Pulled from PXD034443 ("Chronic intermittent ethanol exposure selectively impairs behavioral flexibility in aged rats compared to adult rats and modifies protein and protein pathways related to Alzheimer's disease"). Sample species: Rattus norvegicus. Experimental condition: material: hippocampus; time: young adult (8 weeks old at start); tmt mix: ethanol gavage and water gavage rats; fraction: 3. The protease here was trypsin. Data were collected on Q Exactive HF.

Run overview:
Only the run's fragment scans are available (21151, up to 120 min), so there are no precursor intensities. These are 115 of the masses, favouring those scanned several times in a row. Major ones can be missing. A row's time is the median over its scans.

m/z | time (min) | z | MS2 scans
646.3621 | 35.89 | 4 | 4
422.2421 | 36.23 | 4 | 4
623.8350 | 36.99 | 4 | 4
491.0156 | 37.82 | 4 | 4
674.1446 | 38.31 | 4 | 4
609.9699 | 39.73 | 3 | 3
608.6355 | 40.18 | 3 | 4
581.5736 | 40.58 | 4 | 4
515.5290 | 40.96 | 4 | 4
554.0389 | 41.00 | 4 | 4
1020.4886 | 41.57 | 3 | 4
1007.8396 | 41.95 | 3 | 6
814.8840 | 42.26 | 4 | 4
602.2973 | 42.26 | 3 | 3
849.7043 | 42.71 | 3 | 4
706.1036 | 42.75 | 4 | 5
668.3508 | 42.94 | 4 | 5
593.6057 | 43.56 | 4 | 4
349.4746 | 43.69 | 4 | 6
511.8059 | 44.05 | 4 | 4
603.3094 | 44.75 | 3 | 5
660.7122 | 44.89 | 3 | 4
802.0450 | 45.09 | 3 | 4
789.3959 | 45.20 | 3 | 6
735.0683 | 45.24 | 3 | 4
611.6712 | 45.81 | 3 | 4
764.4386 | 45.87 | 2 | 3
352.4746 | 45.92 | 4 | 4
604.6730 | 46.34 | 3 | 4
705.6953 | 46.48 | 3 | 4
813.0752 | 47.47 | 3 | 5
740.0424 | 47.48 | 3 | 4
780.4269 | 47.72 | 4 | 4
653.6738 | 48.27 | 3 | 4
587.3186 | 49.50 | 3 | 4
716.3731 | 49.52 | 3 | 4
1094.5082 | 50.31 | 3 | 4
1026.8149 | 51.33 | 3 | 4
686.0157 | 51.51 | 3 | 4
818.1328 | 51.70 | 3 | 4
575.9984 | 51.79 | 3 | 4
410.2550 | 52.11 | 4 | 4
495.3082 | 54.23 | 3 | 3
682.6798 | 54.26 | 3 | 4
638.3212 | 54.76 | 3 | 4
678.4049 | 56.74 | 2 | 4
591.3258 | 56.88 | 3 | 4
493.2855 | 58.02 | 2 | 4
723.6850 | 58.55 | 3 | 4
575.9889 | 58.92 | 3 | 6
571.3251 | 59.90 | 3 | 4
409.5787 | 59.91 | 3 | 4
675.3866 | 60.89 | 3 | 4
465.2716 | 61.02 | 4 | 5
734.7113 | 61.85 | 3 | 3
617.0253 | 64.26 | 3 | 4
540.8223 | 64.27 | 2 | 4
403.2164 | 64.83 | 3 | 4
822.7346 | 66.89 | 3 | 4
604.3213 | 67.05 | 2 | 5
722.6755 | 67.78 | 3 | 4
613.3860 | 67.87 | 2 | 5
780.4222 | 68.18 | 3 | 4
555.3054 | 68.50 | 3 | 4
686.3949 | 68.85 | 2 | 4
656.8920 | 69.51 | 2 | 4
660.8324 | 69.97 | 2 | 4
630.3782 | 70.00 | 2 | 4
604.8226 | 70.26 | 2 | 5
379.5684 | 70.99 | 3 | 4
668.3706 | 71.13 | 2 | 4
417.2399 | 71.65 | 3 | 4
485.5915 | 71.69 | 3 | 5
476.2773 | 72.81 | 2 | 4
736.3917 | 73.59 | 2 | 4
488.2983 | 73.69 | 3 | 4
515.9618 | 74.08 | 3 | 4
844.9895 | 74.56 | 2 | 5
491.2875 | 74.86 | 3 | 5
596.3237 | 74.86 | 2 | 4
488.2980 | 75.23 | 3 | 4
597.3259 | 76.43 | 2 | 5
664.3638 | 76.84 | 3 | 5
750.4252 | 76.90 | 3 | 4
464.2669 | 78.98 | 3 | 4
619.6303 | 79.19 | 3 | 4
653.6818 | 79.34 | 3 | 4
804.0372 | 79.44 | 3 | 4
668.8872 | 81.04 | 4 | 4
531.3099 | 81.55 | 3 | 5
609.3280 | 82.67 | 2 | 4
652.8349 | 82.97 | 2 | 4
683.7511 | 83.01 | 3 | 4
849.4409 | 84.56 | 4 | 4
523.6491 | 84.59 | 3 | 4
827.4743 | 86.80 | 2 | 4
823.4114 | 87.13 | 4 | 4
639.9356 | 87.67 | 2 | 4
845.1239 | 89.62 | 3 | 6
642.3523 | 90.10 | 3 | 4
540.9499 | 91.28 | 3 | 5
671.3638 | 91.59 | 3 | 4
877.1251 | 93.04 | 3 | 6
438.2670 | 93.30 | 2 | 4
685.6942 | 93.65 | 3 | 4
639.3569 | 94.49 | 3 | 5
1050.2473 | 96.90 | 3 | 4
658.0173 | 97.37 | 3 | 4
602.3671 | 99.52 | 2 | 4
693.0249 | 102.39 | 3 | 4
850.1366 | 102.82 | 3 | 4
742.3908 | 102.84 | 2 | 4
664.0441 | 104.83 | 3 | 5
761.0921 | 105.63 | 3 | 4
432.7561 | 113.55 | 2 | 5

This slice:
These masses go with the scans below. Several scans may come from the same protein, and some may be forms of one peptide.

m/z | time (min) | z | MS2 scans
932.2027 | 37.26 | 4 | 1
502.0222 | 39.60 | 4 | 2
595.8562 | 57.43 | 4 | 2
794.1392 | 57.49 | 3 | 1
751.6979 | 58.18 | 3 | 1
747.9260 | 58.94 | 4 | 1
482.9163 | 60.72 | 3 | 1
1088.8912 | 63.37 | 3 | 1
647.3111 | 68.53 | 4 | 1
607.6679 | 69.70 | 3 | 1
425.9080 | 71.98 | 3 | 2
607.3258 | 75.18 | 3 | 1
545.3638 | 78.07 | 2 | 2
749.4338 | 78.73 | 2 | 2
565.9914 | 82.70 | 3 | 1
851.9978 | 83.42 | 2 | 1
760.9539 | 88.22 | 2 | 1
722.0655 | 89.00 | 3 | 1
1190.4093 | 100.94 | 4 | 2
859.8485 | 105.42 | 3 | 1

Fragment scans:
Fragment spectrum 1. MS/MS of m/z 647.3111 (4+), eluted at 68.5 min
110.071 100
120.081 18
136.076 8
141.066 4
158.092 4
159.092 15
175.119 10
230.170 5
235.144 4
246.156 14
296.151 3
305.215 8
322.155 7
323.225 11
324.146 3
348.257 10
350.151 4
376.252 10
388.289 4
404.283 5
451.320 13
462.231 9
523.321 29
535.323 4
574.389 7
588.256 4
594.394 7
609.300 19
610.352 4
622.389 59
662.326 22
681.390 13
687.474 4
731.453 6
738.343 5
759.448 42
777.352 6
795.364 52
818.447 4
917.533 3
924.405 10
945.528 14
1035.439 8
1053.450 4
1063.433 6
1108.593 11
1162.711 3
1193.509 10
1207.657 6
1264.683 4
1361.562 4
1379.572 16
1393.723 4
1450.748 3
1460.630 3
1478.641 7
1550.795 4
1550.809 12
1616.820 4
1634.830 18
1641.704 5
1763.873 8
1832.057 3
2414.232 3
Proposed sequence: [TMTpro]-AFVHWYVGEGMEEGEVSEAR (75%)
Explained peaks: 110.071 -> Imm-H | 622.389 -> b3+ | 759.448 -> b4+ | 523.321 -> b2+ | 120.081 -> Imm-F | 1379.572 -> y13+ | 159.092 -> Imm-W | 246.156 -> y2+ | 945.528 -> b5+ | 1108.593 -> b6+ | 175.119 -> y1+ | 1193.509 -> y11+ | 348.257 -> a1+ | 376.252 -> b1+ | 462.231 -> y4+ | 136.076 -> Imm-Y | 305.215 -> whole tag | 322.155 -> internal WY-CO | 1478.641 -> y14+ | 594.394 -> a3+ | 1207.657 -> b7+ | 731.453 -> a4+ | 1641.704 -> y15+ | 1361.562 -> y13-H2O+ | 1393.723 -> b9+ | 350.151 -> internal WY | 158.092 -> y1-NH3+ | 1264.683 -> b8+ | 588.256 -> y11-H2O++ | 324.146 -> internal HW | 1460.630 -> y14-H2O+ | 1450.748 -> b10+ | 917.533 -> a5+ | 296.151 -> internal HW-CO

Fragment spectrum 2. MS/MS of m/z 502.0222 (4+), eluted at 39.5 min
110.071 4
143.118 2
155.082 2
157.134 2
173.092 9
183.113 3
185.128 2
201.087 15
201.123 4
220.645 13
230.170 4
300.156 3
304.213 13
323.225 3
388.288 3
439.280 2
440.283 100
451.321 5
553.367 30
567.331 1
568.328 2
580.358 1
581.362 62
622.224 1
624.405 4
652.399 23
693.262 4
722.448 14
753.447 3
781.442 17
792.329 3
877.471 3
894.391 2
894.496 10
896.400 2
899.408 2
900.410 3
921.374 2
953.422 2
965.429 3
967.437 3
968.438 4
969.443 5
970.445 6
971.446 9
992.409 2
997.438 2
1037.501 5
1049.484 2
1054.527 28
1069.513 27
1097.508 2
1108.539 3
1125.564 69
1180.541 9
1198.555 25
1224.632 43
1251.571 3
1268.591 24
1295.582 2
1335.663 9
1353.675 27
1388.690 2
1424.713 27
Proposed sequence: [TMTpro]-YLAEVAC[Carbamidomethyl]GDDRK[TMTpro] (99%)
From: 14-3-3 protein theta (Ywhaq, P68255)
Explained peaks: 440.283 -> a1+ | 1125.564 -> y7+ | 581.362 -> b2+ | 1224.632 -> y8+ | 553.367 -> a2+ | 1054.527 -> y6+ | 1424.713 -> y10+ | 1353.675 -> y9+ | 652.399 -> b3+ | 781.442 -> b4+ | 201.087 -> internal AE | 722.448 -> y3+ | 304.213 -> y2++ | 894.496 -> y5+ | 173.092 -> internal AE-CO | 1335.663 -> y9-H2O+ | 1037.501 -> y6-NH3+ | 451.321 -> y1+ | 624.405 -> a3+ | 1108.539 -> y7-NH3+ | 753.447 -> a4+ | 877.471 -> y5-NH3+ | 300.156 -> internal AEV | 185.128 -> internal LA | 157.134 -> internal LA-CO

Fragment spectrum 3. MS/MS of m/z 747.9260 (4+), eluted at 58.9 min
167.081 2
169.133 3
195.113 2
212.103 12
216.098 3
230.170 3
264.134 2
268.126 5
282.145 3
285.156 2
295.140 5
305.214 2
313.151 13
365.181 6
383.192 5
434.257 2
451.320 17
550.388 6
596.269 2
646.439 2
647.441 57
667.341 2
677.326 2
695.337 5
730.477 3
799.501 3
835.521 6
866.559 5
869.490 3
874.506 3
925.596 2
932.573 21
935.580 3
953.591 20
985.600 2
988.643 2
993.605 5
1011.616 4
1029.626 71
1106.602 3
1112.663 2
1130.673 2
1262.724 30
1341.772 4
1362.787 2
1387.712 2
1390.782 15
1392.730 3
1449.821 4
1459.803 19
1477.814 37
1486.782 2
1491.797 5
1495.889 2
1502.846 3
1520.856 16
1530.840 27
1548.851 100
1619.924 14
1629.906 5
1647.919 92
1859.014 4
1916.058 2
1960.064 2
Proposed sequence: [TMTpro]-EK[TMTpro]SPPDQSAVPNTPPSTPVK[TMTpro] (99%)
From: Alpha-adducin (Add1, Q63028)
Explained peaks: 1548.851 -> b9+ | 1647.919 -> b10+ | 1029.626 -> y7+ | 647.441 -> y3+ | 1477.814 -> b8+ | 1262.724 -> b6+ | 1530.840 -> b9-H2O+ | 932.573 -> y6+ | 953.591 -> b3+ | 1459.803 -> b8-H2O+ | 451.320 -> y1+ | 1520.856 -> a9+ | 1390.782 -> b7+ | 1619.924 -> a10+ | 313.151 -> internal PNT | 212.103 -> internal PN | 550.388 -> y2+ | 835.521 -> y5+ | 866.559 -> b2+ | 295.140 -> internal PNT-H2O | 1629.906 -> b10-H2O+ | 383.192 -> internal TPPS | 1011.616 -> y7-H2O+ | 1449.821 -> a8+ | 1859.014 -> b12+ | 1341.772 -> y10+ | 935.580 -> b3-H2O+ | 730.477 -> y4-H2O+ | 282.145 -> internal SPP | 216.098 -> internal QS | 305.214 -> whole tag | 1960.064 -> b13+ | 434.257 -> b1+ | 1362.787 -> a7+ | 195.113 -> internal PP | 264.134 -> internal SPP-H2O | 596.269 -> internal PPDQSA | 1130.673 -> y8+ | 925.596 -> a3+ | 1112.663 -> y8-H2O+

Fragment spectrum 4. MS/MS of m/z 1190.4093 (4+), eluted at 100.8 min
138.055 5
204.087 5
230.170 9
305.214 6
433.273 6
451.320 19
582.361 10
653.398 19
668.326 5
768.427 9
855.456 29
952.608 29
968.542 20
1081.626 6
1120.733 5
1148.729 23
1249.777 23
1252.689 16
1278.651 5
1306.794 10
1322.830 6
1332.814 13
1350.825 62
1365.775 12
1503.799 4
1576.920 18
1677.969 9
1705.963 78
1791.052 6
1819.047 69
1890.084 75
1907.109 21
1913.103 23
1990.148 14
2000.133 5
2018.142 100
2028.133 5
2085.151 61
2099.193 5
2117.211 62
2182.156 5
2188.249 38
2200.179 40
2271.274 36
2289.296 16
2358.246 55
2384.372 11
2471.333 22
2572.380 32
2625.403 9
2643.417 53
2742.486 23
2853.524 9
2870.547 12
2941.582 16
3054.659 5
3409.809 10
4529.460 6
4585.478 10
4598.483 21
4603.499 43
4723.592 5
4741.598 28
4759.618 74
Proposed sequence: [TMTpro]-QSK[TMTpro]PVTTPEEIAQVATISANGDK[TMTpro]DIGNIISDAMK[TMTpro] (99%)
From: 60 kDa heat shock protein, mitochondrial (Hspd1, P63039)
Explained peaks: 2018.142 -> b13+ | 1705.963 -> b10+ | 1890.084 -> b12+ | 1819.047 -> b11+ | 2117.211 -> b14+ | 1350.825 -> b7+ | 2085.151 -> y14+ | 2188.249 -> b15+ | 2271.274 -> b16-H2O+ | 952.608 -> b3+ | 855.456 -> y5+ | 1249.777 -> b6+ | 1913.103 -> y12+ | 1148.729 -> b5+ | 968.542 -> y6+ | 451.320 -> y1+ | 653.398 -> y3+ | 1576.920 -> b9+ | 2289.296 -> b16+ | 1252.689 -> y9+ | 1990.148 -> a13+ | 1332.814 -> b7-H2O+ | 1365.775 -> y10+ | 2384.372 -> b17-H2O+ | 582.361 -> y2+ | 768.427 -> y4+ | 1677.969 -> a10+ | 2625.403 -> y20-NH3+ | 1081.626 -> y7+ | 305.214 -> whole tag | 1791.052 -> a11+ | 1322.830 -> a7+ | 433.273 -> b1+ | 2028.133 -> y13+ | 2000.133 -> b13-H2O+ | 668.326 -> internal PEEIAQ | 2182.156 -> y15-NH3+ | 1120.733 -> a5+ | 2099.193 -> b14-H2O+

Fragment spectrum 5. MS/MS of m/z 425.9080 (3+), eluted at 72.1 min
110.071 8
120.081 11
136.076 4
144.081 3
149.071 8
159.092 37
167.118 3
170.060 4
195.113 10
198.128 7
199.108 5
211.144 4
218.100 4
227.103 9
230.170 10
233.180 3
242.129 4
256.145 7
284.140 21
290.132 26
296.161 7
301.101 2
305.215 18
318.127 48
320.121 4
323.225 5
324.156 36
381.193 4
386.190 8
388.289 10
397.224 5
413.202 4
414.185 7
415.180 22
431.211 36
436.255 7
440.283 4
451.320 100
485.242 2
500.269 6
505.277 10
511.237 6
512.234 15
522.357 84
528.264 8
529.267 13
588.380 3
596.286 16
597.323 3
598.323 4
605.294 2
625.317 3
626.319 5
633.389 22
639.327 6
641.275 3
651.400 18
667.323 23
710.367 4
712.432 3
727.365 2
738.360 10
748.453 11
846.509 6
Proposed sequence: WMIPPEAK[TMTpro] (99%)
From: Isocitrate dehydrogenase [NAD] subunit alpha, mitochondrial (Idh3a, Q99NA5)
Explained peaks: 451.320 -> y1+ | 522.357 -> y2+ | 318.127 -> b2+ | 159.092 -> Imm-W | 324.156 -> internal PPE | 431.211 -> b3+ | 290.132 -> a2+ | 633.389 -> y3-H2O+ | 651.400 -> y3+ | 305.215 -> whole tag | 748.453 -> y4+ | 195.113 -> internal PP | 227.103 -> internal PE | 528.264 -> b4+ | 500.269 -> a4+ | 199.108 -> internal PE-CO | 413.202 -> b3-H2O+ | 211.144 -> internal IP | 167.118 -> internal PP-CO | 625.317 -> b5+ | 597.323 -> a5+

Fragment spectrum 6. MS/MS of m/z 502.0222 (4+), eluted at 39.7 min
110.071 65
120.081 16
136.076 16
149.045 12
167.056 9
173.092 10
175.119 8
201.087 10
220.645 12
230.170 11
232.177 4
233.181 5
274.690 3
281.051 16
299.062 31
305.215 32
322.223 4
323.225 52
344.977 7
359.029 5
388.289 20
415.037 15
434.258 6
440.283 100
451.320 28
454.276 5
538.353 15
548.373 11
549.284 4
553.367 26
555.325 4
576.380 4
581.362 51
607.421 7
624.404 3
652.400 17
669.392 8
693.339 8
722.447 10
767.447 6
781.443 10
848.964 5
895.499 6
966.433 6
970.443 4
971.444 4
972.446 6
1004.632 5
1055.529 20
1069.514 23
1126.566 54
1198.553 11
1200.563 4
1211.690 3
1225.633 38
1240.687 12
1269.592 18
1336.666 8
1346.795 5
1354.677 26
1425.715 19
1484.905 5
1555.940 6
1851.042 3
Same precursor as scan 2 and at about the same time. Shared peaks include that scan's b2+, b3+, b4+, y1+ and y3+.
Proposed sequence: [TMTpro]-YLAEVAC[Carbamidomethyl]GDDRK[TMTpro] (99%)
From: 14-3-3 protein theta (Ywhaq, P68255)
Explained peaks: 440.283 -> a1+ | 581.362 -> b2+ | 305.215 -> whole tag | 451.320 -> y1+ | 553.367 -> a2+ | 652.400 -> b3+ | 136.076 -> Imm-Y | 722.447 -> y3+ | 781.443 -> b4+ | 607.421 -> y2+ | 624.404 -> a3+

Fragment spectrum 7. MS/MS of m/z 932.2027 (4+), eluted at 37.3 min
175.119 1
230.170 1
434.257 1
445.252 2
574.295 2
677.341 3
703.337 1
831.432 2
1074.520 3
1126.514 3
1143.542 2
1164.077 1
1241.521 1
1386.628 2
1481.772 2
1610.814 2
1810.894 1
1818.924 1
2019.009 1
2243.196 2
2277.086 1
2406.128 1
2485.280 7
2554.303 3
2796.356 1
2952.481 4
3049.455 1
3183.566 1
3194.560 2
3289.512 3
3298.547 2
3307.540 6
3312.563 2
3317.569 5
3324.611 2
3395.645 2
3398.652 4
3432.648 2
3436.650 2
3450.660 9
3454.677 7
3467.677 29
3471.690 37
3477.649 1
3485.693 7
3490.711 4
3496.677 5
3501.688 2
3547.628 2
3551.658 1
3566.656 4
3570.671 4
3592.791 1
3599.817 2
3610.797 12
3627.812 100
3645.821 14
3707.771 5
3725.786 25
Proposed sequence: unidentified

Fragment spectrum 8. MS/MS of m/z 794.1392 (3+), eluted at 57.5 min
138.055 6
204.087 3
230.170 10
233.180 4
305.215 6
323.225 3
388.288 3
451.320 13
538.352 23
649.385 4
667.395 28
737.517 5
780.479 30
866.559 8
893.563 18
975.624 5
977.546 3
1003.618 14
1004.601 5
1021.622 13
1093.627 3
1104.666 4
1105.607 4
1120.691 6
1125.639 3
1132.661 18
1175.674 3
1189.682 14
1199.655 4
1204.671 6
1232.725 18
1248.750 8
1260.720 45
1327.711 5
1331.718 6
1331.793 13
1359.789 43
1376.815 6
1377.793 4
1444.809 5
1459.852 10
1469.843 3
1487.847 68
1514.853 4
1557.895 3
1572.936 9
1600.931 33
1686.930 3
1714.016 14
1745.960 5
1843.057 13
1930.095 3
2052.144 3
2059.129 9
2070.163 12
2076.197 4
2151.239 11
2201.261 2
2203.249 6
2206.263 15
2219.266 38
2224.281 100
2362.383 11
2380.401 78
Proposed sequence: [TMTpro]-K[TMTpro]EHEGAVQLLESK[TMTpro] (99%)
From: RIMS binding protein 2 (Rimbp2, A0A0G2K4J8)
Explained peaks: 2380.401 -> precursor+ | 1487.847 -> b8+ | 1260.720 -> b6+ | 1359.789 -> b7+ | 1600.931 -> b9+ | 780.479 -> y4+ | 667.395 -> y3+ | 538.352 -> y2+ | 893.563 -> y5+ | 1132.661 -> b4+ | 1232.725 -> a6+ | 1189.682 -> b5+ | 1714.016 -> b10+ | 1003.618 -> b3+ | 1331.793 -> a7+ | 1021.622 -> y6+ | 1843.057 -> b11+ | 451.320 -> y1+ | 1459.852 -> a8+ | 1572.936 -> a9+ | 866.559 -> b2+ | 1248.750 -> y9+ | 1120.691 -> y7+ | 305.215 -> whole tag | 1004.601 -> y6-NH3+ | 737.517 -> b1+ | 975.624 -> a3+ | 1514.853 -> y11+ | 1377.793 -> y10+ | 1104.666 -> a4+ | 649.385 -> y3-H2O+ | 1930.095 -> b12+ | 1469.843 -> b8-H2O+

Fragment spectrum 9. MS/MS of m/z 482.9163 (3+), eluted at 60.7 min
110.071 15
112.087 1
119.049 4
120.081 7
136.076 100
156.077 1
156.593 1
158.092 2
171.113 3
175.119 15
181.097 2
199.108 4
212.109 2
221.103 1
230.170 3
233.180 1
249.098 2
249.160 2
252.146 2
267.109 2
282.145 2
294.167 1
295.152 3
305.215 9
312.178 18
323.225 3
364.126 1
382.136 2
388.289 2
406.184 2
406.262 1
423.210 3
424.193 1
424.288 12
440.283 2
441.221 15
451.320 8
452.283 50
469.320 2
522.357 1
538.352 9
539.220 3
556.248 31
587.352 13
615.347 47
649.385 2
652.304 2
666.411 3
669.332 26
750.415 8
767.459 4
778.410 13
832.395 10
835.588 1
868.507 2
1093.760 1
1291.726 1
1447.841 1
Proposed sequence: [TMTpro]-FYYLDEHR (99%)
From: Phosphoinositide phospholipase C (Plch2, A0A8I6GLE1)
Explained peaks: 136.076 -> Imm-Y | 452.283 -> b1+ | 615.347 -> b2+ | 556.248 -> y4+ | 669.332 -> y5+ | 312.178 -> y2+ | 175.119 -> y1+ | 441.221 -> y3+ | 110.071 -> Imm-H | 778.410 -> b3+ | 587.352 -> a2+ | 424.288 -> a1+ | 832.395 -> y6+ | 305.215 -> whole tag | 750.415 -> a3+ | 120.081 -> Imm-F | 295.152 -> y2-NH3+ | 539.220 -> y4-NH3+ | 423.210 -> y3-H2O+ | 158.092 -> y1-NH3+ | 249.098 -> internal EH-H2O | 267.109 -> internal EH | 212.109 -> y3-H2O++ | 652.304 -> y5-NH3+ | 382.136 -> internal DEH | 156.593 -> y2++ | 112.087 -> Imm-R-NH3 | 424.193 -> y3-NH3+ | 364.126 -> internal DEH-H2O | 294.167 -> y2-H2O+

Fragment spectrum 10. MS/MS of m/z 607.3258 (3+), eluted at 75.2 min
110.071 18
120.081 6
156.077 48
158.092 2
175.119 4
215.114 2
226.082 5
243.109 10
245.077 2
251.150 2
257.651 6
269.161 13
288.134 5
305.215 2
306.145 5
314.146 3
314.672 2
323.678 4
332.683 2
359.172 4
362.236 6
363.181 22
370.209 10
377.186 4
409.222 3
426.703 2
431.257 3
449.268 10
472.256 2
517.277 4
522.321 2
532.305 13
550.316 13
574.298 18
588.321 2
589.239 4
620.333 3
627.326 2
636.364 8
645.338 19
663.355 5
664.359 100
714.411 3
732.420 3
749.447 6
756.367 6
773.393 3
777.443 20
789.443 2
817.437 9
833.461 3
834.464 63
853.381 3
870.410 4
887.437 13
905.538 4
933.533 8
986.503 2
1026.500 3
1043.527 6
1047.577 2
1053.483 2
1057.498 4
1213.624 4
Proposed sequence: [TMTpro]-GSTNLGVNQAGFTLH (99%)
From: Alpha-adducin (Add1, Q63028)
Explained peaks: 664.359 -> b4+ | 834.464 -> b6+ | 156.077 -> y1+ | 777.443 -> b5+ | 645.338 -> y6+ | 574.298 -> y5+ | 110.071 -> Imm-H | 550.316 -> b3+ | 269.161 -> y2+ | 532.305 -> b3-H2O+ | 887.437 -> y8+ | 243.109 -> internal NQ | 449.268 -> b2+ | 370.209 -> y3+ | 817.437 -> b6-NH3+ | 933.533 -> b7+ | 636.364 -> a4+ | 756.367 -> y7-NH3+ | 120.081 -> Imm-F | 749.447 -> a5+ | 1043.527 -> y10+ | 362.236 -> b1+ | 306.145 -> internal GFT | 288.134 -> internal GFT-H2O | 870.410 -> y8-NH3+ | 517.277 -> y4+ | 905.538 -> a7+ | 773.393 -> y7+ | 431.257 -> b2-H2O+ | 314.146 -> internal NQA | 1026.500 -> y10-NH3+ | 1047.577 -> b8+ | 251.150 -> y2-H2O+ | 522.321 -> a3+ | 305.215 -> whole tag | 215.114 -> internal NQ-CO | 986.503 -> y9+ | 627.326 -> y6-H2O+

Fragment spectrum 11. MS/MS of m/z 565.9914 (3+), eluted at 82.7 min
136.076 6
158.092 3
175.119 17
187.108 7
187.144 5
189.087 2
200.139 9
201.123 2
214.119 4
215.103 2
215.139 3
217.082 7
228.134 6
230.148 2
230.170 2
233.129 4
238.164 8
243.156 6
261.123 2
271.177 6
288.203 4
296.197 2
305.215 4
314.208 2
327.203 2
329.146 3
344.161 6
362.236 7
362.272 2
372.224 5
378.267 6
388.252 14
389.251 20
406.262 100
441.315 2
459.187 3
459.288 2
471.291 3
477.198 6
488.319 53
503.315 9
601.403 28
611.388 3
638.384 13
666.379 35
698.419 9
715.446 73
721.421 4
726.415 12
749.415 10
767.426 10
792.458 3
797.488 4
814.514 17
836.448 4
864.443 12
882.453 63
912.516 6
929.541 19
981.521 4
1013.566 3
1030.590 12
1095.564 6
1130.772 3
Proposed sequence: [TMTpro]-TPYTDVNIVTIR (99%)
From: Isocitrate dehydrogenase [NAD] subunit alpha, mitochondrial (Idh3a, Q99NA5)
Explained peaks: 406.262 -> b1+ | 715.446 -> y6+ | 882.453 -> b5+ | 488.319 -> y4+ | 666.379 -> b3+ | 601.403 -> y5+ | 389.251 -> y3+ | 929.541 -> y8+ | 175.119 -> y1+ | 814.514 -> y7+ | 638.384 -> a3+ | 1030.590 -> y9+ | 864.443 -> b5-H2O+ | 749.415 -> b4-H2O+ | 767.426 -> b4+ | 200.139 -> internal NI-CO | 698.419 -> y6-NH3+ | 503.315 -> b2+ | 217.082 -> internal TD | 187.108 -> internal DV-CO | 228.134 -> internal NI | 136.076 -> Imm-Y | 477.198 -> internal PYTD | 1095.564 -> b7+ | 378.267 -> a1+ | 271.177 -> y2-NH3+ | 912.516 -> y8-NH3+ | 187.144 -> internal TI-CO | 372.224 -> y3-NH3+ | 305.215 -> whole tag | 797.488 -> y7-NH3+ | 981.521 -> b6+ | 233.129 -> internal PY-CO | 288.203 -> y2+ | 214.119 -> internal VN | 1013.566 -> y9-NH3+ | 158.092 -> y1-NH3+ | 215.139 -> internal TI | 329.146 -> internal DVN | 471.291 -> y4-NH3+ | 215.103 -> internal DV | 261.123 -> internal PY | 327.203 -> internal VNI | 296.197 -> internal IVT-H2O | 189.087 -> internal TD-CO | 201.123 -> internal VT | 314.208 -> internal IVT

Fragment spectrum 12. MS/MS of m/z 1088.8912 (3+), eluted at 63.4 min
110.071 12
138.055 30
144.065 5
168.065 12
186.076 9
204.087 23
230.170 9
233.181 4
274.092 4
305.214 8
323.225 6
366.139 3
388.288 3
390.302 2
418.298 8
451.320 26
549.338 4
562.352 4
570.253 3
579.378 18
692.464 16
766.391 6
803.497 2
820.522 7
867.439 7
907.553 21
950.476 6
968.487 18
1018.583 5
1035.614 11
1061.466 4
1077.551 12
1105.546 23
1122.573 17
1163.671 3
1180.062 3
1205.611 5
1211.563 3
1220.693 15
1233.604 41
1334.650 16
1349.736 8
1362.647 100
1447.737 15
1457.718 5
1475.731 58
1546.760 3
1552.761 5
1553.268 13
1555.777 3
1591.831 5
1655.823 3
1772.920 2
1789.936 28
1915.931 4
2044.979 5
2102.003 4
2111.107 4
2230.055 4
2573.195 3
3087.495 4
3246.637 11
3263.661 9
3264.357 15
Proposed sequence: [TMTpro]-LMGC[Carbamidomethyl]TTHQELPTGGQEGQQSQLQK[TMTpro] (99%)
From: Synaptosomal-associated protein 47 (Snap47, Q6P6S0)
Explained peaks: 1362.647 -> b9+ | 1475.731 -> b10+ | 1233.604 -> b8+ | 1789.936 -> y14+ | 451.320 -> y1+ | 1105.546 -> b7+ | 907.553 -> y5+ | 968.487 -> b6+ | 579.378 -> y2+ | 692.464 -> y3+ | 1334.650 -> b22-H2O++ | 1447.737 -> a10+ | 1220.693 -> y8+ | 1077.551 -> a7+ | 110.071 -> Imm-H | 1035.614 -> y6+ | 418.298 -> b1+ | 305.214 -> whole tag | 1349.736 -> y9+ | 867.439 -> b5+ | 820.522 -> y4+ | 950.476 -> b6-H2O+ | 766.391 -> b4+ | 1018.583 -> y6-NH3+ | 1457.718 -> b10-H2O+ | 1591.831 -> y12+ | 1205.611 -> a8+ | 2044.979 -> b16+ | 549.338 -> b2+ | 2230.055 -> b18+ | 2102.003 -> b17+ | 562.352 -> y2-NH3+ | 1915.931 -> b15+ | 1655.823 -> b12-H2O+ | 2573.195 -> b21+ | 570.253 -> internal PTGGQE | 1163.671 -> y7+ | 1772.920 -> y14-NH3+ | 390.302 -> a1+ | 803.497 -> y4-NH3+

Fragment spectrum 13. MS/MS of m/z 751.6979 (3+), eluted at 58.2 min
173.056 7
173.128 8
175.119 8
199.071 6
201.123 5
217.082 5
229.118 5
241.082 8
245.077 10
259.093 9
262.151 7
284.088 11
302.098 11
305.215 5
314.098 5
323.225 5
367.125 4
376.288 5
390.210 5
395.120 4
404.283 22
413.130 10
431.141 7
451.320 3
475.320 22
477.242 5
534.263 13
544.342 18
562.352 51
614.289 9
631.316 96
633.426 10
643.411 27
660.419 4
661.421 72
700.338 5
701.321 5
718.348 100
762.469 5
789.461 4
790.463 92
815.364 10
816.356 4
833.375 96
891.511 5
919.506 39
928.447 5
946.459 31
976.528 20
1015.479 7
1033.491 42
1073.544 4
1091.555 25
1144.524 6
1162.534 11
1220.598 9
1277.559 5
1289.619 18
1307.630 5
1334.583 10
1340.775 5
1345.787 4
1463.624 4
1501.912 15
Proposed sequence: [TMTpro]-VASVEEGDESLDSPGSQSR (99%)
From: Phosphoinositide phospholipase C (Plch2, A0A8I6GLE1)
Explained peaks: 718.348 -> y7+ | 833.375 -> y8+ | 631.316 -> y6+ | 790.463 -> b5+ | 661.421 -> b4+ | 562.352 -> b3+ | 1033.491 -> y10+ | 919.506 -> b6+ | 946.459 -> y9+ | 643.411 -> b4-H2O+ | 1091.555 -> b8+ | 404.283 -> b1+ | 475.320 -> b2+ | 976.528 -> b7+ | 1289.619 -> b10-H2O+ | 544.342 -> b3-H2O+ | 534.263 -> y5+ | 284.088 -> internal EGD-H2O | 302.098 -> internal EGD | 1162.534 -> y11+ | 815.364 -> y8-H2O+ | 245.077 -> internal DE | 633.426 -> a4+ | 1334.583 -> y13+ | 1220.598 -> b9+ | 259.093 -> internal EE | 614.289 -> y6-NH3+ | 175.119 -> y1+ | 173.128 -> internal SL-CO | 241.082 -> internal EE-H2O | 262.151 -> y2+ | 1015.479 -> y10-H2O+ | 173.056 -> internal GD | 431.141 -> internal EEGD | 1144.524 -> y11-H2O+ | 199.071 -> internal ES-H2O | 477.242 -> y4+ | 1277.559 -> y12+ | 762.469 -> a5+ | 700.338 -> y7-H2O+ | 701.321 -> y7-NH3+ | 1307.630 -> b10+ | 201.123 -> internal SL | 305.215 -> whole tag | 376.288 -> a1+ | 229.118 -> internal VE | 928.447 -> y9-H2O+ | 390.210 -> y3+ | 217.082 -> internal ES | 891.511 -> a6+ | 1073.544 -> b8-H2O+ | 1463.624 -> y14+ | 816.356 -> y8-NH3+

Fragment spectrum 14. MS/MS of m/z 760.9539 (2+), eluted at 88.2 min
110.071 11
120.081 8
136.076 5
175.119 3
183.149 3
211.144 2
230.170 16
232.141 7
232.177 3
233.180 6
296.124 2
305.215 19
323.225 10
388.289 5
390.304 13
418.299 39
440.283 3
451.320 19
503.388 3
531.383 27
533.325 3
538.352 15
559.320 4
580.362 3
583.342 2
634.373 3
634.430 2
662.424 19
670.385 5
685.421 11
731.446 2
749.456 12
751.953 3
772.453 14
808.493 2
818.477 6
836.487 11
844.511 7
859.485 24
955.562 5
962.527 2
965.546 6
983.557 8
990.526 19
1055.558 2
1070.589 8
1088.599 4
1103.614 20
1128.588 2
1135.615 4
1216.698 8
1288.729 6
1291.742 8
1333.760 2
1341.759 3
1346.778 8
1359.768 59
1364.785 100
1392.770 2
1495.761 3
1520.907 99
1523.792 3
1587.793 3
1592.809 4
Proposed sequence: [TMTpro]-LLMSSFSK[TMTpro] (99%)
From: Phosphoinositide phospholipase C (Plch2, A0A8I6GLE1)
Explained peaks: 1520.907 -> precursor+ | 418.299 -> b1+ | 531.383 -> b2+ | 859.485 -> y5+ | 1103.614 -> y7+ | 990.526 -> y6+ | 451.320 -> y1+ | 305.215 -> whole tag | 662.424 -> b3+ | 538.352 -> y2+ | 772.453 -> y4+ | 390.304 -> a1+ | 749.456 -> b4+ | 836.487 -> b5+ | 685.421 -> y3+ | 120.081 -> Imm-F | 1070.589 -> b7+ | 983.557 -> b6+ | 965.546 -> b6-H2O+ | 818.477 -> b5-H2O+ | 955.562 -> a6+ | 503.388 -> a2+ | 751.953 -> precursor-H2O++ | 808.493 -> a5+ | 634.430 -> a3+ | 731.446 -> b4-H2O+

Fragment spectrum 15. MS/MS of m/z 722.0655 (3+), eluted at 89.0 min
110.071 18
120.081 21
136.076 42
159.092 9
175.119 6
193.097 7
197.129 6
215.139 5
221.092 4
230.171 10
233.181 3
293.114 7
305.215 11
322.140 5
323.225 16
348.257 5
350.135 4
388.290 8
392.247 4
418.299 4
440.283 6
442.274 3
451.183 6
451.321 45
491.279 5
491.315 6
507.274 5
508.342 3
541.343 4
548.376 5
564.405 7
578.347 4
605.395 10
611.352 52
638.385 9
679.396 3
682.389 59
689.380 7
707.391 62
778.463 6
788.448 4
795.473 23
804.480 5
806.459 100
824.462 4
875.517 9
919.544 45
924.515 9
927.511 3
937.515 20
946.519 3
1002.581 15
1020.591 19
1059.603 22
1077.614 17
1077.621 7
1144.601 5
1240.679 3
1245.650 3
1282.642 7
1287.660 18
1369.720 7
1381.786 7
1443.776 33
Proposed sequence: [TMTpro]-SVSEVITGYEIAC[Carbamidomethyl]K[TMTpro] (99%)
From: T-complex protein 1 subunit theta (Cct8, D4ACB8)
Explained peaks: 806.459 -> b5+ | 707.391 -> b4+ | 682.389 -> y3+ | 611.352 -> y2+ | 919.544 -> b6+ | 451.321 -> y1+ | 136.076 -> Imm-Y | 795.473 -> y4+ | 1059.603 -> b8-H2O+ | 1020.591 -> b7+ | 1077.614 -> b8+ | 1002.581 -> b7-H2O+ | 305.215 -> whole tag | 924.515 -> y5+ | 193.097 -> internal GY-CO | 293.114 -> internal YE | 1369.720 -> b10+ | 689.380 -> b4-H2O+ | 491.315 -> b2+ | 778.463 -> a5+ | 451.183 -> internal TGYE | 197.129 -> internal IT-H2O | 215.139 -> internal IT | 322.140 -> internal TGY | 1144.601 -> y7+ | 221.092 -> internal GY | 578.347 -> b3+ | 392.247 -> b1+ | 788.448 -> b5-H2O+ | 350.135 -> internal GYE | 1240.679 -> b9+ | 679.396 -> a4+ | 1245.650 -> y8+

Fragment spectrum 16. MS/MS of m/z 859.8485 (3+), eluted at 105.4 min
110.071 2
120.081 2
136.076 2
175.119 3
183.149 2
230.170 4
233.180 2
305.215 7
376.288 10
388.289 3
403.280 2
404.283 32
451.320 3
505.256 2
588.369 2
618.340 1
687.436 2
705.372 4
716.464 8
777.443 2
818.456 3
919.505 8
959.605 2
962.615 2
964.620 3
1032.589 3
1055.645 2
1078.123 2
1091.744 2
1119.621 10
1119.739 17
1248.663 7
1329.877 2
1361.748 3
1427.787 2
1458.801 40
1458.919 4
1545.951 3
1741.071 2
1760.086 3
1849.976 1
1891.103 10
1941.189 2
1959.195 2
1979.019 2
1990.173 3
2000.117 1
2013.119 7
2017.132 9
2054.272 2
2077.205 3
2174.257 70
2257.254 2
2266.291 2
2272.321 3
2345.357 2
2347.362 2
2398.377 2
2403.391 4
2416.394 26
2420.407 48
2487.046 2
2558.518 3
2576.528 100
Proposed sequence: [TMTpro]-VPSVK[TMTpro]PLESLTLSLLC[Carbamidomethyl]GR (99%)
From: Intercellular adhesion molecule 2 (Icam2, F7F7V6)
Explained peaks: 2174.257 -> y17+ | 1458.801 -> y13+ | 404.283 -> b1+ | 1119.739 -> b5+ | 376.288 -> a1+ | 1119.621 -> y10+ | 1891.103 -> y14+ | 716.464 -> internal PSVK[TMTpro] | 919.505 -> y8+ | 305.215 -> whole tag | 1248.663 -> y11+ | 705.372 -> y6+ | 1458.919 -> b8+ | 1032.589 -> y9+ | 818.456 -> y7+ | 1990.173 -> y15+ | 1545.951 -> b9+ | 175.119 -> y1+ | 1760.086 -> b11+ | 1361.748 -> y12+ | 2077.205 -> y16+ | 1329.877 -> b7+ | 687.436 -> b4+ | 1091.744 -> a5+ | 588.369 -> b3+ | 505.256 -> y4+ | 618.340 -> y5+

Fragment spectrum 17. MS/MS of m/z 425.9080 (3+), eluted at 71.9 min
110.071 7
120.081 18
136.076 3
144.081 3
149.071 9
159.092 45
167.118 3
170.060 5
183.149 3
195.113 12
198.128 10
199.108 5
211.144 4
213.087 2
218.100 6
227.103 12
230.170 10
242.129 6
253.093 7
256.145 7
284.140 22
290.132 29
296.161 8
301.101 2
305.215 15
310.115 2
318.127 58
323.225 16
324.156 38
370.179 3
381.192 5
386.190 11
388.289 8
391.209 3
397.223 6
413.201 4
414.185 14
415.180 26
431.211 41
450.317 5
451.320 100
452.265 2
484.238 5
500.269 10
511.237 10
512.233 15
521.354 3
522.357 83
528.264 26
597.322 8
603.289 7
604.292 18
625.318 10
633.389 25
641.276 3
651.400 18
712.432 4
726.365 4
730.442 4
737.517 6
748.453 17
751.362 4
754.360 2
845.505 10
The same precursor as scan 5 and at about the same time. Recurring here: scan 5's b2+, b3+, b4+, b5+, y1+, y2+, y3+ and y4+.
Proposed sequence: WMIPPEAK[TMTpro] (99%)
From: Isocitrate dehydrogenase [NAD] subunit alpha, mitochondrial (Idh3a, Q99NA5)
Explained peaks: 451.320 -> y1+ | 522.357 -> y2+ | 318.127 -> b2+ | 159.092 -> Imm-W | 431.211 -> b3+ | 324.156 -> internal PPE | 290.132 -> a2+ | 528.264 -> b4+ | 633.389 -> y3-H2O+ | 651.400 -> y3+ | 748.453 -> y4+ | 305.215 -> whole tag | 227.103 -> internal PE | 195.113 -> internal PP | 845.505 -> y5+ | 500.269 -> a4+ | 625.318 -> b5+ | 597.322 -> a5+ | 199.108 -> internal PE-CO | 413.201 -> b3-H2O+ | 730.442 -> y4-H2O+ | 211.144 -> internal IP | 726.365 -> a6+ | 183.149 -> internal IP-CO | 167.118 -> internal PP-CO | 754.360 -> b6+

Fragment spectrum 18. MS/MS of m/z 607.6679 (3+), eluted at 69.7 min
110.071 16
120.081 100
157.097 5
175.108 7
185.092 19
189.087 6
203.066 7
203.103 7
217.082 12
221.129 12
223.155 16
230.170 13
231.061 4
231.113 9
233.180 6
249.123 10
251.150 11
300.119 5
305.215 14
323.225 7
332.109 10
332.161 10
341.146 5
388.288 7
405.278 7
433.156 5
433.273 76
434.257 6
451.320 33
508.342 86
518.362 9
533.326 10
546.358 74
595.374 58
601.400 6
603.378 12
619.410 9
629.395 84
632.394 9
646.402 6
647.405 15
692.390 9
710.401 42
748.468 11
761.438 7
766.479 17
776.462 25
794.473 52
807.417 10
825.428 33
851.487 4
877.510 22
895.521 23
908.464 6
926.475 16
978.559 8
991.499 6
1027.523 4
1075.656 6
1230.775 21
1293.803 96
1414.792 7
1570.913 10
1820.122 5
Proposed sequence: [TMTpro]-QLTFTTDDSGK[TMTpro] (99%)
From: Translin-associated protein X (Tsnax, Q9JHB5)
Explained peaks: 120.081 -> Imm-F | 508.342 -> y2+ | 629.395 -> b3-H2O+ | 433.273 -> b1+ | 546.358 -> b2+ | 595.374 -> y3+ | 794.473 -> b4+ | 710.401 -> y4+ | 451.320 -> y1+ | 825.428 -> y5+ | 776.462 -> b4-H2O+ | 895.521 -> b5+ | 877.510 -> b5-H2O+ | 185.092 -> internal TT-H2O | 766.479 -> a4+ | 926.475 -> y6+ | 647.405 -> b3+ | 305.215 -> whole tag | 221.129 -> internal TF-CO | 217.082 -> internal TD | 807.417 -> y5-H2O+ | 249.123 -> internal TF | 332.109 -> internal TDD | 692.390 -> y4-H2O+ | 231.113 -> internal TF-H2O | 518.362 -> a2+ | 619.410 -> a3+ | 978.559 -> b6-H2O+ | 203.066 -> internal DS | 203.103 -> internal TT | 175.108 -> internal TT-CO | 405.278 -> a1+ | 908.464 -> y6-H2O+ | 189.087 -> internal TD-CO | 433.156 -> internal TTDD | 231.061 -> internal DD | 1027.523 -> y7+

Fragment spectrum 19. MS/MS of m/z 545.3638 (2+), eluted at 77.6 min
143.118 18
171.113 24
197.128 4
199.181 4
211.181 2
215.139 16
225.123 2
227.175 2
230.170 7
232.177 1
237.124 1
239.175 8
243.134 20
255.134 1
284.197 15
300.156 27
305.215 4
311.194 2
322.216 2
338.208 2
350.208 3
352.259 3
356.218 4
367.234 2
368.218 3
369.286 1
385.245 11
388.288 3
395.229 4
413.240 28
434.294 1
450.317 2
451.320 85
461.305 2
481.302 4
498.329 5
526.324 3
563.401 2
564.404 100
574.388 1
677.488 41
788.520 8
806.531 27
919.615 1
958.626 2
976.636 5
Proposed sequence: IGIEIIK[TMTpro] (99%)
From: 60 kDa heat shock protein, mitochondrial (Hspd1, P63039)
Explained peaks: 564.404 -> y2+ | 451.320 -> y1+ | 677.488 -> y3+ | 413.240 -> b4+ | 806.531 -> y4+ | 300.156 -> internal GIE | 171.113 -> b2+ | 243.134 -> internal IE | 143.118 -> a2+ | 215.139 -> internal IE-CO | 284.197 -> b3+ | 385.245 -> a4+ | 788.520 -> y4-H2O+ | 498.329 -> a5+ | 976.636 -> y6+ | 305.215 -> whole tag | 356.218 -> internal IEI | 395.229 -> b4-H2O+ | 199.181 -> internal II-CO | 526.324 -> b5+ | 338.208 -> internal IEI-H2O | 958.626 -> y6-H2O+ | 227.175 -> internal II | 225.123 -> internal IE-H2O | 434.294 -> y1-NH3+ | 919.615 -> y5+

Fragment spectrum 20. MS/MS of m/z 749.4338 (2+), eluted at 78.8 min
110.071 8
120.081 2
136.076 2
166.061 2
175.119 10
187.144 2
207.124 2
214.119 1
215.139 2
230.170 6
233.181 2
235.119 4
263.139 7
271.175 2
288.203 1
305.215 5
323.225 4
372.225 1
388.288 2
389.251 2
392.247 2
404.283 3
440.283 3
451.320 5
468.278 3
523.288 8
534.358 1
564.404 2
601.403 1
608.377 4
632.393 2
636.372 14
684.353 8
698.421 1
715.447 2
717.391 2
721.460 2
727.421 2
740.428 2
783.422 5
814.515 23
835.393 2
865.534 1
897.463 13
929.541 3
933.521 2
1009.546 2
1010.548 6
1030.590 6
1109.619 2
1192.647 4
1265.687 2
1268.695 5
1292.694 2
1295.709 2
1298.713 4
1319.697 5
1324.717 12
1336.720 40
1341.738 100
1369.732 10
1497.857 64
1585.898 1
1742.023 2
Compared with scan 11, the neutral mass is about 198.10 Da lighter. Shared peaks include scan 11's y1+, y2+, y3+, y5+, y6+, y7+, y8+ and y9+. Moved by the same mass: that scan's b3+ to 468.278 (b1+ here), b5+ to 684.353 (b3+ here), b6+ to 783.422 (b4+ here), b7+ to 897.463 (b5+ here).
Proposed sequence: [TMTpro]-YTDVNIVTIR (99%)
From: Isocitrate dehydrogenase [NAD] subunit alpha, mitochondrial (Idh3a, Q99NA5)
Explained peaks: 1497.857 -> precursor+ | 814.515 -> y7+ | 897.463 -> b5+ | 175.119 -> y1+ | 684.353 -> b3+ | 1010.548 -> b6+ | 1030.590 -> y9+ | 305.215 -> whole tag | 783.422 -> b4+ | 1192.647 -> b8-H2O+ | 468.278 -> b1+ | 440.283 -> a1+ | 929.541 -> y8+ | 1109.619 -> b7+ | 136.076 -> Imm-Y | 271.175 -> y2-NH3+ | 715.447 -> y6+ | 740.428 -> precursor-H2O++ | 389.251 -> y3+ | 288.203 -> y2+ | 698.421 -> y6-NH3+ | 372.225 -> y3-NH3+ | 601.403 -> y5+

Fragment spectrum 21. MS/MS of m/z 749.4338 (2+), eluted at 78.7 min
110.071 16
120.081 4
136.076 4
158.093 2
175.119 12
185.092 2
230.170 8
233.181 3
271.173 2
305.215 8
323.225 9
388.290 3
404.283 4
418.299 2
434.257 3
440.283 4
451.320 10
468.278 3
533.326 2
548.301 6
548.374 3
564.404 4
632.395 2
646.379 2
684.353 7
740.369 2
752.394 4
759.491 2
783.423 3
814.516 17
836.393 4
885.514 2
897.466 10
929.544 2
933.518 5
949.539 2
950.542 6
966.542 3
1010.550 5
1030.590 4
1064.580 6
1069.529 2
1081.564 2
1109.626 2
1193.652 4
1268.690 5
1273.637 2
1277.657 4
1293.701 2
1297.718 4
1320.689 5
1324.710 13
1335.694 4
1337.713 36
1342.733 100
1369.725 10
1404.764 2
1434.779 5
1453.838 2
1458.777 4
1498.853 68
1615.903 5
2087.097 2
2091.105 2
The same precursor as scan 20 and at about the same time. Recurring here: that scan's b4+, b5+, b6+, b7+, y1+, y7+, y8+ and y9+.
Proposed sequence: [TMTpro]-YTDVNIVTIR (99%)
From: Isocitrate dehydrogenase [NAD] subunit alpha, mitochondrial (Idh3a, Q99NA5)
Explained peaks: 814.516 -> y7+ | 175.119 -> y1+ | 897.466 -> b5+ | 305.215 -> whole tag | 684.353 -> b3+ | 1010.550 -> b6+ | 136.076 -> Imm-Y | 1030.590 -> y9+ | 440.283 -> a1+ | 783.423 -> b4+ | 468.278 -> b1+ | 929.544 -> y8+ | 1109.626 -> b7+ | 158.093 -> y1-NH3+

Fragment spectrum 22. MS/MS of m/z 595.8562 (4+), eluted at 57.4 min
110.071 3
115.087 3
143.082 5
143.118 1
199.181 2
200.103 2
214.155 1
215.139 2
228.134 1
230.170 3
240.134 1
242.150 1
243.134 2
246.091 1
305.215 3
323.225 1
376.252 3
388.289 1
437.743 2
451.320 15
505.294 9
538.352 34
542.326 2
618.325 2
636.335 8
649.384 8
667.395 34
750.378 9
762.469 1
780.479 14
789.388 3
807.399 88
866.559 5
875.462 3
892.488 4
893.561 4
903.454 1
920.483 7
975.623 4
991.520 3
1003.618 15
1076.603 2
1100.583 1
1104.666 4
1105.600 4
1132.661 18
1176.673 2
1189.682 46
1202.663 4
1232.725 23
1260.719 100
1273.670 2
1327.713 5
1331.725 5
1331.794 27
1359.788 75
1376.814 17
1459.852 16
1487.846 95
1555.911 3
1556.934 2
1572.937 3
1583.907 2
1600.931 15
The same neutral mass as scan 8, at another charge and at about the same time. The peaks in common include that scan's b7+, b8+, b9+, y1+, y2+, y3+, y4+ and y5+.
Proposed sequence: [TMTpro]-K[TMTpro]EHEGAVQLLESK[TMTpro] (99%)
From: RIMS binding protein 2 (Rimbp2, A0A0G2K4J8)
Explained peaks: 1260.719 -> b6+ | 1487.846 -> b8+ | 1359.788 -> b7+ | 1189.682 -> b5+ | 538.352 -> y2+ | 667.395 -> y3+ | 1331.794 -> a7+ | 1232.725 -> a6+ | 1132.661 -> b4+ | 1459.852 -> a8+ | 1003.618 -> b3+ | 1600.931 -> b9+ | 451.320 -> y1+ | 780.479 -> y4+ | 649.384 -> y3-H2O+ | 866.559 -> b2+ | 975.623 -> a3+ | 893.561 -> y5+ | 1104.666 -> a4+ | 1572.937 -> a9+ | 305.215 -> whole tag | 110.071 -> Imm-H | 215.139 -> internal LE-CO | 243.134 -> internal LE | 1583.907 -> b9-NH3+ | 214.155 -> internal QL-CO | 242.150 -> internal QL | 228.134 -> internal VQ | 762.469 -> y4-H2O+

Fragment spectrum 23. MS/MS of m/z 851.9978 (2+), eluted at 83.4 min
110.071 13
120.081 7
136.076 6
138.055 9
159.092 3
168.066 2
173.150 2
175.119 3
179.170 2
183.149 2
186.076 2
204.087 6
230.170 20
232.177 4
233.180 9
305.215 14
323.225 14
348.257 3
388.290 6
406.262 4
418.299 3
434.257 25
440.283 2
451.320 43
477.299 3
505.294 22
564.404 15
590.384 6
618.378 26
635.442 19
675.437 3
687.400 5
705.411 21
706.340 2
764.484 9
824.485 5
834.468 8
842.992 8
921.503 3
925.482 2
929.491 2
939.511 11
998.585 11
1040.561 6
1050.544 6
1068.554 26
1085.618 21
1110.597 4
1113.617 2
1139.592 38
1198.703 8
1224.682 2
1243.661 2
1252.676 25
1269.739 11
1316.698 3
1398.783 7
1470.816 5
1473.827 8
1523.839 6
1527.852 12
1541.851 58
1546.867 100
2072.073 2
Proposed sequence: [TMTpro]-EALSFSEAIK[TMTpro] (99%)
From: Microtubule-actin crosslinking factor 1 (Macf1, M9MMM9)
Explained peaks: 451.320 -> y1+ | 1139.592 -> b8+ | 618.378 -> b3+ | 1068.554 -> b7+ | 1252.676 -> b9+ | 434.257 -> b1+ | 505.294 -> b2+ | 705.411 -> b4+ | 1085.618 -> y7+ | 635.442 -> y3+ | 564.404 -> y2+ | 305.215 -> whole tag | 1269.739 -> y9+ | 998.585 -> y6+ | 939.511 -> b6+ | 764.484 -> y4+ | 842.992 -> precursor-H2O++ | 1198.703 -> y8+ | 834.468 -> b5-H2O+ | 120.081 -> Imm-F | 1050.544 -> b7-H2O+ | 590.384 -> a3+ | 1040.561 -> a7+ | 687.400 -> b4-H2O+ | 406.262 -> a1+ | 921.503 -> b6-H2O+ | 477.299 -> a2+ | 1224.682 -> a9+

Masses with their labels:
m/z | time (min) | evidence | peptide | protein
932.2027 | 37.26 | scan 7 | no label | -
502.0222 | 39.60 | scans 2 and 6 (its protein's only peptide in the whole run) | [TMTpro]-YLAEVAC[Carbamidomethyl]GDDRK[TMTpro] | Ywhaq (rests on one peptide)
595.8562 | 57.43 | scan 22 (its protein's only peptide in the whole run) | [TMTpro]-K[TMTpro]EHEGAVQLLESK[TMTpro] | Rimbp2 (rests on one peptide)
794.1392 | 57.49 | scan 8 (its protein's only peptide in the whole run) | [TMTpro]-K[TMTpro]EHEGAVQLLESK[TMTpro] | Rimbp2 (rests on one peptide)
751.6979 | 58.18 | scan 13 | [TMTpro]-VASVEEGDESLDSPGSQSR | Plch2
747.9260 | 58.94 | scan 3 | [TMTpro]-EK[TMTpro]SPPDQSAVPNTPPSTPVK[TMTpro] | Add1
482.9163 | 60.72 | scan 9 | [TMTpro]-FYYLDEHR | Plch2
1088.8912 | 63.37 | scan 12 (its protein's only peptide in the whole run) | [TMTpro]-LMGC[Carbamidomethyl]TTHQELPTGGQEGQQSQLQK[TMTpro] | Snap47 (rests on one peptide)
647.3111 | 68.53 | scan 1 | [TMTpro]-AFVHWYVGEGMEEGEVSEAR (uncertain) | -
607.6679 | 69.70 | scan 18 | [TMTpro]-QLTFTTDDSGK[TMTpro] | Tsnax
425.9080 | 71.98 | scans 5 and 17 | WMIPPEAK[TMTpro] | Idh3a
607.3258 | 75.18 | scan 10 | [TMTpro]-GSTNLGVNQAGFTLH | Add1
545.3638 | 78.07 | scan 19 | IGIEIIK[TMTpro] | Hspd1
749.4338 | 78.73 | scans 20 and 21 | [TMTpro]-YTDVNIVTIR | Idh3a
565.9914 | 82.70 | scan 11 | [TMTpro]-TPYTDVNIVTIR | Idh3a
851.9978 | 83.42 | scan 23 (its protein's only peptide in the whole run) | [TMTpro]-EALSFSEAIK[TMTpro] | Macf1 (rests on one peptide)
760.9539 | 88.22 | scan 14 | [TMTpro]-LLMSSFSK[TMTpro] | Plch2
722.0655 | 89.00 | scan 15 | [TMTpro]-SVSEVITGYEIAC[Carbamidomethyl]K[TMTpro] | Cct8
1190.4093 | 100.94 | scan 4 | [TMTpro]-QSK[TMTpro]PVTTPEEIAQVATISANGDK[TMTpro]DIGNIISDAMK[TMTpro] | Hspd1
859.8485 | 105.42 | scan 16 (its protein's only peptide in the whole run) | [TMTpro]-VPSVK[TMTpro]PLESLTLSLLC[Carbamidomethyl]GR | Icam2 (rests on one peptide)

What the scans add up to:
- Scans 3 and 10: 2 peptides of Alpha-adducin (Add1, Q63028). These scans cover residues 210-224 and 598-617 of its 735 residues.
- Scans 4 and 19: 2 peptides of 60 kDa heat shock protein, mitochondrial (Hspd1, P63039). These scans cover residues 158-191 and 463-469 of its 573 residues.
- Scans 5, 11, 17, 20 and 21: 3 peptides of Isocitrate dehydrogenase [NAD] subunit alpha, mitochondrial (Idh3a, Q99NA5). These scans cover residues 78-85 and 135-146 of its 366 residues.
- Scans 9, 13 and 14: 3 peptides of Phosphoinositide phospholipase C (Plch2, A0A8I6GLE1). These scans cover residues 211-218, 725-732 and 743-761 of its 1570 residues.